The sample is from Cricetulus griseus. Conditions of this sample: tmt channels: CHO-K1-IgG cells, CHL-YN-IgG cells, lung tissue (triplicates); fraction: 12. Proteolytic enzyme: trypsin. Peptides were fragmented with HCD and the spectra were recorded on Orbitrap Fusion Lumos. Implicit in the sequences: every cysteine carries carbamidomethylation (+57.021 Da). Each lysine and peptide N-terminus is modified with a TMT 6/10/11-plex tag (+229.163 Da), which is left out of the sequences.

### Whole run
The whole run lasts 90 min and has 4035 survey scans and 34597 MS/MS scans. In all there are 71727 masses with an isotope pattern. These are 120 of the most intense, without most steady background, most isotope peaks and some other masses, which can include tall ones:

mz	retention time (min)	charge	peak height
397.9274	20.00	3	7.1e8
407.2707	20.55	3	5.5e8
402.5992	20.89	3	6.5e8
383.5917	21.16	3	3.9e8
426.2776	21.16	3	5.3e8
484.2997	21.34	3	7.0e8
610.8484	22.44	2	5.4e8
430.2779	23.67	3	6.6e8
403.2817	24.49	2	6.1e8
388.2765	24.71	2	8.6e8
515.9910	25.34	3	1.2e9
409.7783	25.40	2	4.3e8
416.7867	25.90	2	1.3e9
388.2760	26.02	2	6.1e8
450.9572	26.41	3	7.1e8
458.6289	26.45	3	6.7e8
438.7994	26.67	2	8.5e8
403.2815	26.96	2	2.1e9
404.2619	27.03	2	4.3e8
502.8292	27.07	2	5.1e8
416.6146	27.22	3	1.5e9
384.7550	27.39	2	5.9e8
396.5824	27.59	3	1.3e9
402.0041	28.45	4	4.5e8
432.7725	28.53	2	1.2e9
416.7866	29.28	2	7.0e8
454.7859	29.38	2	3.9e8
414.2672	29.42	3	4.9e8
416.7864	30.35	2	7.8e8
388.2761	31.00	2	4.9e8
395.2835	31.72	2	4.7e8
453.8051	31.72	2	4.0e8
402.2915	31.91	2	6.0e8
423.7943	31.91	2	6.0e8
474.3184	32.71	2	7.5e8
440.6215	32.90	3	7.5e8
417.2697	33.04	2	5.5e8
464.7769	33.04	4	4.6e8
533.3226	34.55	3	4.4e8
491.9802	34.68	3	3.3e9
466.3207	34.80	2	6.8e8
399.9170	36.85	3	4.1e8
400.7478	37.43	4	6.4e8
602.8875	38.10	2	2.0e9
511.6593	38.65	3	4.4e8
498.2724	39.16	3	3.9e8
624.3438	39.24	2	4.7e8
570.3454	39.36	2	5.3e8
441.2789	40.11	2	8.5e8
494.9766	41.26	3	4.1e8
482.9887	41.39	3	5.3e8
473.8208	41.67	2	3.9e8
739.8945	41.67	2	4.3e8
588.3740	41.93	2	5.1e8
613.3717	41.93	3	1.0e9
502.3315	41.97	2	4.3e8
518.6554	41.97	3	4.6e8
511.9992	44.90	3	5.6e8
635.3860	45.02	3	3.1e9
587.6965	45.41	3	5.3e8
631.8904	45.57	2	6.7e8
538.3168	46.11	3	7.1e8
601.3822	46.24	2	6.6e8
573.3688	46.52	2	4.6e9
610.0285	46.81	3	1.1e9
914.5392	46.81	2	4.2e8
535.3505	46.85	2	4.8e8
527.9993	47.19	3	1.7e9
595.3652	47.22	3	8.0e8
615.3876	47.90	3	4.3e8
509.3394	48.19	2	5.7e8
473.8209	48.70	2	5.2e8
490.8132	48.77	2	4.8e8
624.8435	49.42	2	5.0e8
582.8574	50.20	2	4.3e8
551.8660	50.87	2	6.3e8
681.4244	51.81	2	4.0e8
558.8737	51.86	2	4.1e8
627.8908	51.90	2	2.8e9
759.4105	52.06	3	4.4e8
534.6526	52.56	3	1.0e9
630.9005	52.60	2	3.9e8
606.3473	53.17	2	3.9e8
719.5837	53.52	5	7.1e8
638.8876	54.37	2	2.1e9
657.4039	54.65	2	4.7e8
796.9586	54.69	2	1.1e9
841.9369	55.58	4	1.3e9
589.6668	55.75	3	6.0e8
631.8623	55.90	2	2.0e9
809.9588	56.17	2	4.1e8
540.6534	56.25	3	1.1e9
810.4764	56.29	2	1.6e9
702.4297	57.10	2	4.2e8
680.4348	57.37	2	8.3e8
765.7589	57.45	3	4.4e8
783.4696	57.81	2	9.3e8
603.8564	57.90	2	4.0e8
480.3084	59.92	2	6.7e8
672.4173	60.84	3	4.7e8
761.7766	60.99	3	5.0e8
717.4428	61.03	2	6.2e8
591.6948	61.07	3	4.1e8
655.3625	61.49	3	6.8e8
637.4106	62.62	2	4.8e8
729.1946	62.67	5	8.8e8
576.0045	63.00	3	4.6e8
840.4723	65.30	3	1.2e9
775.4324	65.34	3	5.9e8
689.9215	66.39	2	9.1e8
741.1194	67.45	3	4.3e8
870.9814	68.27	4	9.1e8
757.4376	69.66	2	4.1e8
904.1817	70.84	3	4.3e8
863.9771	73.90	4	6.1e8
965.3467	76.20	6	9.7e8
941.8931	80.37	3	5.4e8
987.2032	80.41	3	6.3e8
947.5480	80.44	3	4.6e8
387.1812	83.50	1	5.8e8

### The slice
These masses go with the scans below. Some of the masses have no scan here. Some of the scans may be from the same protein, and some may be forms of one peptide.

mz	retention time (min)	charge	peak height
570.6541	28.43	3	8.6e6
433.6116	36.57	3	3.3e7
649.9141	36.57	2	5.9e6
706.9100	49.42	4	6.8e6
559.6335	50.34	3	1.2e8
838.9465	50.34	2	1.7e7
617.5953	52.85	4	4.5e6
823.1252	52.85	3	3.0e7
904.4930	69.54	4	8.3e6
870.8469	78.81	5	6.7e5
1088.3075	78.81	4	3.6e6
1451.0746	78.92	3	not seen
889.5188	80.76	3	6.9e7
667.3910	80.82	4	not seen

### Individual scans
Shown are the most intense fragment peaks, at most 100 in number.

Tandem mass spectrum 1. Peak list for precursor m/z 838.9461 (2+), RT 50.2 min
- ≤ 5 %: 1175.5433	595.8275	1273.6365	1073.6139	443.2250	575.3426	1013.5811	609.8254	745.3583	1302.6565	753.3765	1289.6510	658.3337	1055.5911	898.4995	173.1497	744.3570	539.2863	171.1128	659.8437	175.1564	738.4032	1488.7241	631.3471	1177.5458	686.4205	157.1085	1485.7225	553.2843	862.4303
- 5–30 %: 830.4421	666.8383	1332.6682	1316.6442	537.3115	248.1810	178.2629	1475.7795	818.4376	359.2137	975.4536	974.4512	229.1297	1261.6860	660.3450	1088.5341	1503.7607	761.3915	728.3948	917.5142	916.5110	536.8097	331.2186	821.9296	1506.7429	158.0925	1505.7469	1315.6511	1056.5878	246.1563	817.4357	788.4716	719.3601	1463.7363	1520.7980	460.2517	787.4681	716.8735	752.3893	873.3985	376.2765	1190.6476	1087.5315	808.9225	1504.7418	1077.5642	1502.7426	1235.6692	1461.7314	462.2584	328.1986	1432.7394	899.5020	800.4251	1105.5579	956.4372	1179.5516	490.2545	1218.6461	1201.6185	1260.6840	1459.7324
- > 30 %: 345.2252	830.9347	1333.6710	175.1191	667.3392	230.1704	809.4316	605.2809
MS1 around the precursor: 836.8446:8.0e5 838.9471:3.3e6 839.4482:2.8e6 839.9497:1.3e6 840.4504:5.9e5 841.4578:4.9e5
Rank 1: EMDRETLIDVAR
ID confidence: 99%
Assigned peaks:
157.1085	y1-H2O
158.0925	y1-NH3
175.1191	y1
229.1297	y2-NH3
230.1704	cleaved tag
246.1563	y2
328.1986	y3-NH3
331.2186	a1
345.2252	y3
359.2137	b1
443.2250	y4-NH3
460.2517	y4
462.2584	a2
490.2545	b2
536.8097	y9++
605.2809	b3
659.8437	y11++
666.8383	b9++
686.4205	y6
744.3570	b4-NH3
787.4681	y7
873.3985	b5-NH3
898.4995	y8-H2O
916.5110	y8
917.5142	y8 iso1
974.4512	b6-NH3
975.4536	b6-NH3 iso1
1055.5911	y9-NH3
1087.5315	b7-NH3
1315.6511	b9-NH3
1332.6682	b9

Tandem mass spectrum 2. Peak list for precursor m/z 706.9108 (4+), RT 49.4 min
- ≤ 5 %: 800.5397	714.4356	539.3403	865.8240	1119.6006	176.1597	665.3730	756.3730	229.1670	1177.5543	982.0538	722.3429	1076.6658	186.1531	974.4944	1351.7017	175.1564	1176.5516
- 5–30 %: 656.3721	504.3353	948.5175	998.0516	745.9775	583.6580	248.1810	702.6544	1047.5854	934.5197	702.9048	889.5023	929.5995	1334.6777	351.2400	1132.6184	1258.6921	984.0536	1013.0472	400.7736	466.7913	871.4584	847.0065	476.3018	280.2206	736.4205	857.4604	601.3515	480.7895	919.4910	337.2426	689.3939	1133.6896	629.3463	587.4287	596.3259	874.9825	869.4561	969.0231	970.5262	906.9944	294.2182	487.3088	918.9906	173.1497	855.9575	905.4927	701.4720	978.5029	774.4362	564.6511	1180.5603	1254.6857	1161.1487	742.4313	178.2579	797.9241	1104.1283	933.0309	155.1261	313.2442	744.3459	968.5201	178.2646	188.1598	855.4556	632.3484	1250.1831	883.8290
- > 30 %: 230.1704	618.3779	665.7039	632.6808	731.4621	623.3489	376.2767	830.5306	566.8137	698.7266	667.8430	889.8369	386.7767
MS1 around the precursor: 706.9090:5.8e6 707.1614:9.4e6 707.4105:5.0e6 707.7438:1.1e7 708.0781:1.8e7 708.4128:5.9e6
Rank 1: KNVCGDSDKGFVVINQK
ID confidence: 99%
Assigned peaks:
230.1704	cleaved tag
294.2182	b1++
351.2400	b2++
376.2767	y1
400.7736	b3++
480.7895	b4++
487.3088	y2-NH3
504.3353	y2
564.6511	b9+++
566.8137	b6++
583.6580	b10+++
587.4287	b1
601.3515	y3-NH3
618.3779	y3
632.6808	b11+++
665.7039	b12+++
667.8430	b8++
698.7266	b13+++
701.4720	b2
702.6544	p-NH3++++
702.9048	p-NH3++++ iso1
714.4356	y4-NH3
731.4621	y4
736.4205	b14+++
745.9775	y9++
774.4362	b15+++
800.5397	b3
830.5306	y5
847.0065	y11++
874.9825	b10++
929.5995	y6
933.0309	y13++
948.5175	b11++
998.0516	b12++
1013.0472	y14++
1047.5854	b13++
1076.6658	y7
1104.1283	b14++
1119.6006	y16++
1132.6184	b6
1133.6896	y8
1161.1487	b15++
1334.6777	b8

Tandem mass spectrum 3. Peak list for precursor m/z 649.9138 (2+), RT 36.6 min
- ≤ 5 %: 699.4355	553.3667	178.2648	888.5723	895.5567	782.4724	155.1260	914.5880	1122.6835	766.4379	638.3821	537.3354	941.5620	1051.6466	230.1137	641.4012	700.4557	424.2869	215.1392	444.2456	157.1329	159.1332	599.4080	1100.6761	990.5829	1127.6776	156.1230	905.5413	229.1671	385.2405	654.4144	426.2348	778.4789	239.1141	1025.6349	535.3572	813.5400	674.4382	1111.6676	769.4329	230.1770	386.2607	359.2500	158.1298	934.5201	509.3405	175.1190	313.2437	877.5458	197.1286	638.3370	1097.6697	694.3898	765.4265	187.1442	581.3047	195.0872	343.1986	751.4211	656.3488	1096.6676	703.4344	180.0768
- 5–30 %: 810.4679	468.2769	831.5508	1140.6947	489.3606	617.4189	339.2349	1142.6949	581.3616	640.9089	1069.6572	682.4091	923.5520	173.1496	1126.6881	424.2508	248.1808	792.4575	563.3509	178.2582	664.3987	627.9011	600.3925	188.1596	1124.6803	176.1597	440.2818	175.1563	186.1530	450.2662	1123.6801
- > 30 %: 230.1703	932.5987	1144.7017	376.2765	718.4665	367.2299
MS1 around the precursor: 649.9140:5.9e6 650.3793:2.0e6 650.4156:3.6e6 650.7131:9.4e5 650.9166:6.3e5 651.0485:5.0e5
Rank 1: HTLTQIK
ID confidence: 99%
Assigned peaks:
187.1442	internal TL-CO
197.1286	internal TL-H2O
215.1392	internal TL
230.1137	internal TQ
230.1703	cleaved tag
339.2349	a1
343.1986	internal LTQ
359.2500	y1-NH3
367.2299	b1
376.2765	y1
440.2818	a2
444.2456	internal TLTQ
450.2662	b2-H2O
468.2769	b2
489.3606	y2
553.3667	a3
563.3509	b3-H2O
581.3616	b3
599.4080	y3-H2O
600.3925	y3-NH3
617.4189	y3
640.9089	p-H2O++
641.4012	p-NH3++
654.4144	a4
664.3987	b4-H2O
682.4091	b4
700.4557	y4-H2O
718.4665	y4
782.4724	a5
792.4575	b5-H2O
810.4679	b5
813.5400	y5-H2O
831.5508	y5
895.5567	a6
905.5413	b6-H2O
914.5880	y6-H2O
923.5520	b6
932.5987	y6

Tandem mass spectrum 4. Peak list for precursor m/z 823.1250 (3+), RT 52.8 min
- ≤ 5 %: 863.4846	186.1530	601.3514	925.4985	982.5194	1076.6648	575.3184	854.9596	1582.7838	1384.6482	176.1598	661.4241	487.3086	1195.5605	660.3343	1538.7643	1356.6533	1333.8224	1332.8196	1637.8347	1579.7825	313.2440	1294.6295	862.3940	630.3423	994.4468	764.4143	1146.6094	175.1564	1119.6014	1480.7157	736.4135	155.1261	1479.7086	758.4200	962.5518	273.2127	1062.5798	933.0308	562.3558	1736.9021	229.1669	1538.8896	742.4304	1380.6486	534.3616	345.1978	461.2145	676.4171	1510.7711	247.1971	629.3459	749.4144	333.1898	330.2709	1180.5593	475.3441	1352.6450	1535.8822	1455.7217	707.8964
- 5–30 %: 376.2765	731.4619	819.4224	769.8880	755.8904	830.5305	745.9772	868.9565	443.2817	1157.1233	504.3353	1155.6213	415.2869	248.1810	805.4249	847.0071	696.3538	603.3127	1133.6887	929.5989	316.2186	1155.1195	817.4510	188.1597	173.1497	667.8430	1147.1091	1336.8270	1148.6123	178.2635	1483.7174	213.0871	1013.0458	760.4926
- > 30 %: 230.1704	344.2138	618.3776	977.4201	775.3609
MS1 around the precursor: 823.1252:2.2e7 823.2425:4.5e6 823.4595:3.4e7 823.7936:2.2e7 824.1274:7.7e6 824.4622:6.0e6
Against scan 2, this peptide measures about 357.26 Da lighter. Shared peaks include scan 2's y5, y6, y7, y8, y9++, y11++, y13++ and y14++. Shifted by that mass, divided by the ion's charge: scan 2's b2 to 344.2138 (b1 here), b3 to 443.2817 (b2 here), b6 to 775.3609 (b5 here), b8 to 977.4201 (b7 here), b10++ to 696.3538 (b9++ here).
Rank 1: NVCGDSDKGFVVINQK
ID confidence: 99%
Assigned peaks:
230.1704	cleaved tag
316.2186	a1
344.2138	b1
376.2765	y1
415.2869	a2
443.2817	b2
487.3086	y2-NH3
504.3353	y2
562.3558	internal KGF
575.3184	a3
601.3514	y3-NH3
603.3127	b3
618.3776	y3
660.3343	b4
661.4241	internal KGFV
667.8430	b8++
696.3538	b9++
731.4619	y4
745.9772	y9++
769.8880	b10++
775.3609	b5
817.4510	p-NH3+++
819.4224	b11++
830.5305	y5
847.0071	y11++
862.3940	b6
868.9565	b12++
925.4985	b13++
929.5989	y6
933.0308	y13++
977.4201	b7
982.5194	b14++
1013.0458	y14++
1062.5798	y15++
1076.6648	y7
1133.6887	y8
1510.7711	a10
1538.7643	b10
1637.8347	b11
1736.9021	b12

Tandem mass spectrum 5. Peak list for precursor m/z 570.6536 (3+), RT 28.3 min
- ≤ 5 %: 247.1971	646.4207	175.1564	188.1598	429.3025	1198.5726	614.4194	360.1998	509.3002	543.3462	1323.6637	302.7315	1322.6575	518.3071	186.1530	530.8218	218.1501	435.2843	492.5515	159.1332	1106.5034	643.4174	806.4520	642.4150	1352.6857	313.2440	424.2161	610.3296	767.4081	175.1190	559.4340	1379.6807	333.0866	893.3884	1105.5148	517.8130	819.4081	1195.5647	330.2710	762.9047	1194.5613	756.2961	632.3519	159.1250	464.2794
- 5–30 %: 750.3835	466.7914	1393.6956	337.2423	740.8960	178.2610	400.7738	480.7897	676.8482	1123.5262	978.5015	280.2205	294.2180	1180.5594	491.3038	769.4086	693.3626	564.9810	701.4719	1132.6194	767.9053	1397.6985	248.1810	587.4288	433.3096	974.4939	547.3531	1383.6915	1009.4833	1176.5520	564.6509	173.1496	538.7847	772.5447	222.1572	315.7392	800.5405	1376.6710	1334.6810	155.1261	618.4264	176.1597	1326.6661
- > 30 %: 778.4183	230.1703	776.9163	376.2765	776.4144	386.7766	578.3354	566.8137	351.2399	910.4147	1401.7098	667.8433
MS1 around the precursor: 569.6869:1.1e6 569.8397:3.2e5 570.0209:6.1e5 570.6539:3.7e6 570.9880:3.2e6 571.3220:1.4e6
Relative to scan 2, this peptide measures about 1114.68 Da lighter. Shared peaks include that scan's b3, b3++, b4++, b6, b6++, b8, b8++ and y1.
Rank 1: KNVCGDSDK
ID confidence: 99%
Assigned peaks:
230.1703	cleaved tag
294.2180	b1++
333.0866	internal CGD
351.2399	b2++
376.2765	y1
400.7738	b3++
480.7897	b4++
491.3038	y2
509.3002	b5++
559.4340	a1
564.6509	p-H2O+++
564.9810	p-NH3+++
566.8137	b6++
578.3354	y3
587.4288	b1
610.3296	b7++
667.8433	b8++
693.3626	y4
701.4719	b2
750.3835	y5
772.5447	a3
800.5405	b3
893.3884	y6-NH3
910.4147	y6
1009.4833	y7
1105.5148	y8-H2O
1106.5034	y8-NH3
1123.5262	y8
1132.6194	b6
1334.6810	b8

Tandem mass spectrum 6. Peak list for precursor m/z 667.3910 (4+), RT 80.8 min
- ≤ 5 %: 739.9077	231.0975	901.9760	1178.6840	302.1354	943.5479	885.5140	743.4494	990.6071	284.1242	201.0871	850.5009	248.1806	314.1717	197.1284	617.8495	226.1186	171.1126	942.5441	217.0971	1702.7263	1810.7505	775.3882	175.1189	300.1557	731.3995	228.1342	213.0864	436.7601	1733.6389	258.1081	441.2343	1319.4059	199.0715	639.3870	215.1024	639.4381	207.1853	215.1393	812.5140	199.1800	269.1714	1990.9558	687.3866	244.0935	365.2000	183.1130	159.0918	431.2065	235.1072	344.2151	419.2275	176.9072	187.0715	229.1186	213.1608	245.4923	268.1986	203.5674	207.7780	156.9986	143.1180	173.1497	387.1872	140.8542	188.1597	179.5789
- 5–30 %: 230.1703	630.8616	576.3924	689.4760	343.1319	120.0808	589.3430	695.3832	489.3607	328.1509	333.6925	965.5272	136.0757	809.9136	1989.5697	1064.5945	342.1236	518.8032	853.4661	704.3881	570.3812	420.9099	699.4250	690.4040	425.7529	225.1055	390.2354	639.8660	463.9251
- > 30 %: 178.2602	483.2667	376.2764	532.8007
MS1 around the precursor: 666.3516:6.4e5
Rank 1: VHAELADVLTEAVVDSVLSIK
ID confidence: 99%
Assigned peaks:
143.1180	internal AV-CO
171.1126	internal AV
187.0715	internal AD
197.1284	internal LT-H2O
201.0871	internal AE
213.0864	internal TE-H2O
213.1608	internal VL
215.1024	internal DV
215.1393	internal LT
230.1703	cleaved tag
231.0975	internal TE
269.1714	b3++
284.1242	internal TEA-H2O
300.1557	internal LAD
302.1354	internal TEA
314.1717	internal AEL
333.6925	b4++
376.2764	y1
390.2354	b5++
425.7529	b6++
483.2667	b7++
489.3607	y2
532.8007	b8++
576.3924	y3
589.3430	b9++
630.8616	b10-H2O++
639.8660	b10++
689.4760	y4
695.3832	b11-H2O++
704.3881	b11++
739.9077	b12++
850.5009	b6
965.5272	b7
990.6071	y7
1064.5945	b8

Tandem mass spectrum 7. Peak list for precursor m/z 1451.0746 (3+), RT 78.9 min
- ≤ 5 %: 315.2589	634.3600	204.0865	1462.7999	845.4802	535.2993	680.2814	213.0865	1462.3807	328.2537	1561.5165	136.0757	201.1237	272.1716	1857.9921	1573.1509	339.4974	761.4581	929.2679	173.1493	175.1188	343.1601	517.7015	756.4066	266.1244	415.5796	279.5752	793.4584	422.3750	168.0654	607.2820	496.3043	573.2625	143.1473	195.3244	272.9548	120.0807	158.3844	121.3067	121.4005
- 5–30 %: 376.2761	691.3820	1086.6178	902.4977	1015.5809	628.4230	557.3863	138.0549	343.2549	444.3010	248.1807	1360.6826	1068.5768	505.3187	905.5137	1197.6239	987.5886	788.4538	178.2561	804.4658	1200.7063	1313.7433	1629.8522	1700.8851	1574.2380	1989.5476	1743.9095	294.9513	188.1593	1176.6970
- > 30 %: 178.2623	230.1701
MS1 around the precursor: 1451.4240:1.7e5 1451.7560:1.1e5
Rank 1: LTLACGGIALNSLDDLNPDCLGHAGLVYEYTLGEEK isolated at M+1
ID confidence: 98%
Assigned peaks:
136.0757	imm(Y)
201.1237	internal SL
213.0865	internal PD
230.1701	cleaved tag
266.1244	internal GHA
315.2589	a1
343.1601	internal DLN
343.2549	b1
376.2761	y1
444.3010	b2
505.3187	y2
557.3863	b3
628.4230	b4
634.3600	y3
680.2814	internal PDCLGH
691.3820	y4
788.4538	b5
804.4658	y5
845.4802	b6
902.4977	b7
905.5137	y6
987.5886	a8
1015.5809	b8
1068.5768	y7
1086.6178	b9
1197.6239	y8
1313.7433	b11
1360.6826	y9
1629.8522	y12
1700.8851	y13
1743.9095	b15

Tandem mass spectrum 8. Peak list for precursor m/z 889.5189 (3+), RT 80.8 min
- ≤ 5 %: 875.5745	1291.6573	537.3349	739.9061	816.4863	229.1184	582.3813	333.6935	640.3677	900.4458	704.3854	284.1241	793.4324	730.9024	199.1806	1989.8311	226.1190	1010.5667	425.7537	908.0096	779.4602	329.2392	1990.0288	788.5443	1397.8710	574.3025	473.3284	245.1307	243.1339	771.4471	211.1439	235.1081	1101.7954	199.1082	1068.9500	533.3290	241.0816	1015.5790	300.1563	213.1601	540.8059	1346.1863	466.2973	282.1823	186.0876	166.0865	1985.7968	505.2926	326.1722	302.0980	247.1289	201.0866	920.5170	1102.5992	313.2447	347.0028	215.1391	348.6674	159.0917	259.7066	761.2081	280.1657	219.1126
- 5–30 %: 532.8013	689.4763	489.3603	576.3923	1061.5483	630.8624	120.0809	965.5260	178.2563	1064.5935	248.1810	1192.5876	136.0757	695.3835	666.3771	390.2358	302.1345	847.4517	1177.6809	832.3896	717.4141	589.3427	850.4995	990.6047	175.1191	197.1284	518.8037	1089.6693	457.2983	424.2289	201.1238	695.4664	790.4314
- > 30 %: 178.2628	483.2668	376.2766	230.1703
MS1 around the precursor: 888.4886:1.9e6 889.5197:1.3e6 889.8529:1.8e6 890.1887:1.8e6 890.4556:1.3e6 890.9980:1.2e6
The same neutral mass as scan 6, in a different charge state and at about the same time. Shared peaks include scan 6's b9++, b11++, b12++, y1, y2, y3, y4 and y7.
Rank 1: VHAELADVLTEAVVDSVLSIK
ID confidence: 99%
Assigned peaks:
197.1284	internal LT-H2O
201.0866	internal AE
201.1238	internal LS
213.1601	internal VL
215.1391	internal LT
230.1703	cleaved tag
243.1339	internal EL
284.1241	internal TEA-H2O
300.1563	internal LAD
302.1345	internal TEA
329.2392	b1
333.6935	b4++
376.2766	y1
390.2358	b5++
425.7537	b6++
466.2973	b2
483.2668	b7++
489.3603	y2
532.8013	b8++
537.3349	b3
576.3923	y3
589.3427	b9++
630.8624	b10-H2O++
666.3771	b4
689.4763	y4
695.3835	b11-H2O++
704.3854	b11++
730.9024	b12-H2O++
739.9061	b12++
779.4602	b5
788.5443	y5
850.4995	b6
875.5745	y6
965.5260	b7
990.6047	y7
1064.5935	b8
1089.6693	y8
1177.6809	b9

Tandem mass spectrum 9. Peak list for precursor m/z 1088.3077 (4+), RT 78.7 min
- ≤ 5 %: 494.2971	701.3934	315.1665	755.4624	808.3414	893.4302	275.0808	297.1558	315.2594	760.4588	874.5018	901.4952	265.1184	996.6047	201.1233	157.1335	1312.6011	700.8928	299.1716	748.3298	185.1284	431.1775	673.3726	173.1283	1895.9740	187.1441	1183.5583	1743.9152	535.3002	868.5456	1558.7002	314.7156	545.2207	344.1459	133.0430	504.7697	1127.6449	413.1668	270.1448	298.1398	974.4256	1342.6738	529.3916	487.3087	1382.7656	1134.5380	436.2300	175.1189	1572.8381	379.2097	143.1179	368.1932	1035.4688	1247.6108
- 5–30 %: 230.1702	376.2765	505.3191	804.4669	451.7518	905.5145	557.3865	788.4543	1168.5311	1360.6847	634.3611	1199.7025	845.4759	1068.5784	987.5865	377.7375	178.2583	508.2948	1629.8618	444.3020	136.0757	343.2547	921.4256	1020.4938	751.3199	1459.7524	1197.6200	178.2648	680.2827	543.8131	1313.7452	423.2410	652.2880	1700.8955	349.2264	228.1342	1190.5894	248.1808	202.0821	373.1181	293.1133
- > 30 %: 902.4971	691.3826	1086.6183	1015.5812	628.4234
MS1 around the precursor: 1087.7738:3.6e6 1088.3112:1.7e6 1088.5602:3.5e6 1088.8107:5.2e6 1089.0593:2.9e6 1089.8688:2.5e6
Rank 1: LTLACGGIALNSLDDLNPDCLGHAGLVYEYTLGEEK
ID confidence: 99%
Assigned peaks:
133.0430	imm(C(cam))
136.0757	imm(Y)
157.1335	internal LA-CO
173.1283	internal SL-CO
185.1284	internal LA
201.1233	internal SL
202.0821	internal NS
228.1342	internal LN
230.1702	cleaved tag
265.1184	internal YT
275.0808	internal CGG
293.1133	internal YE
297.1558	internal LNS-H2O
299.1716	internal ALN
315.1665	internal LNS
315.2594	a1
343.2547	b1
344.1459	internal LDD
373.1181	internal PDC
376.2765	y1
379.2097	internal LGHA
431.1775	internal SLDD
444.3020	b2
487.3087	y2-H2O
505.3191	y2
529.3916	a3
557.3865	b3
628.4234	b4
634.3611	y3
673.3726	y4-H2O
680.2827	internal PDCLGH
691.3826	y4
760.4588	a5
788.4543	b5
804.4669	y5
845.4759	b6
874.5018	a7
902.4971	b7
905.5145	y6
987.5865	a8
1015.5812	b8
1068.5784	y7
1086.6183	b9
1190.5894	y19++
1197.6200	y8
1199.7025	b10
1247.6108	y20++
1313.7452	b11
1342.6738	y9-H2O
1360.6847	y9
1382.7656	b12-H2O
1459.7524	y10
1572.8381	y11
1629.8618	y12
1700.8955	y13
1743.9152	b15

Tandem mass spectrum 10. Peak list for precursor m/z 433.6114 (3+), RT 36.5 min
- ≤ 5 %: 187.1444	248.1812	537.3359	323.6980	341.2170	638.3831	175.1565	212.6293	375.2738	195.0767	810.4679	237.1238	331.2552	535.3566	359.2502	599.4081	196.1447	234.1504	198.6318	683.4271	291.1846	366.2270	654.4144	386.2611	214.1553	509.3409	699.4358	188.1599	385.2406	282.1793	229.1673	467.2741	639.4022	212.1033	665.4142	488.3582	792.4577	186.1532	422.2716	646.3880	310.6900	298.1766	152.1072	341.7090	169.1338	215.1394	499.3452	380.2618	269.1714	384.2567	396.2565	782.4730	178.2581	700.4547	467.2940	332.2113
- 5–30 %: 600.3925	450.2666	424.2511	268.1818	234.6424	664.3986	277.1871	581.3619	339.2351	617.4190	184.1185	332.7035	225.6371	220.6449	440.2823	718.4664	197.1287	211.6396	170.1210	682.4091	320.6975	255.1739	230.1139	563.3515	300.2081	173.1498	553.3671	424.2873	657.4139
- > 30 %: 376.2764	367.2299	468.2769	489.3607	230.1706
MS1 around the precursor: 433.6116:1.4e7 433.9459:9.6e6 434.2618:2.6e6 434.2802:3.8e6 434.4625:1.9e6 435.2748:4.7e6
Same neutral mass as scan 3, in a different charge state and at about the same time. Shared peaks include scan 3's b2, b3, b4, b5, y1, y2, y3 and y4.
Rank 1: HTLTQIK
ID confidence: 99%
Assigned peaks:
184.1185	b1++
187.1444	internal TL-CO
197.1287	internal TL-H2O
212.1033	internal TQ-H2O
215.1394	internal TL
225.6371	b2-H2O++
230.1139	internal TQ
230.1706	cleaved tag
234.6424	b2++
282.1793	b3-H2O++
291.1846	b3++
332.7035	b4-H2O++
339.2351	a1
341.7090	b4++
359.2502	y1-NH3
367.2299	b1
376.2764	y1
440.2823	a2
450.2666	b2-H2O
468.2769	b2
489.3607	y2
553.3671	a3
563.3515	b3-H2O
581.3619	b3
599.4081	y3-H2O
600.3925	y3-NH3
617.4190	y3
654.4144	a4
664.3986	b4-H2O
682.4091	b4
700.4547	y4-H2O
718.4664	y4
782.4730	a5
792.4577	b5-H2O
810.4679	b5

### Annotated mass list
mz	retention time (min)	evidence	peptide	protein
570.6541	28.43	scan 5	KNVCGDSDK	Cct6a
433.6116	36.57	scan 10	HTLTQIK	Cct6a
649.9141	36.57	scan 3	HTLTQIK	Cct6a
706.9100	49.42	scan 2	KNVCGDSDKGFVVINQK	Cct6a
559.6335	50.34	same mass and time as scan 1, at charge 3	EMDRETLIDVAR	Cct6a
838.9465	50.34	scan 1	EMDRETLIDVAR	Cct6a
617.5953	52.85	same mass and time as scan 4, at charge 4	NVCGDSDKGFVVINQK	Cct6a
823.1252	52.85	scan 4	NVCGDSDKGFVVINQK	Cct6a
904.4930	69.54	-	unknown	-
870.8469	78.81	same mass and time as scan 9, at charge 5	LTLACGGIALNSLDDLNPDCLGHAGLVYEYTLGEEK	Cct6a
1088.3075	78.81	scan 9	LTLACGGIALNSLDDLNPDCLGHAGLVYEYTLGEEK	Cct6a
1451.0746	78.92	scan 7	LTLACGGIALNSLDDLNPDCLGHAGLVYEYTLGEEK isolated at M+1	Cct6a
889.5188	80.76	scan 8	VHAELADVLTEAVVDSVLSIK	Cct6a
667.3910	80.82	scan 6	VHAELADVLTEAVVDSVLSIK	Cct6a

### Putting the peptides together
- Scans 1, 2, 3, 4, 5, 6, 7, 8, 9 and 10: 7 peptides of T-complex protein 1 subunit zeta (Cct6a, G3I2M1). These scans cover residues 142-153, 160-180, 279-295, 324-359 and 382-388 of its 531 residues.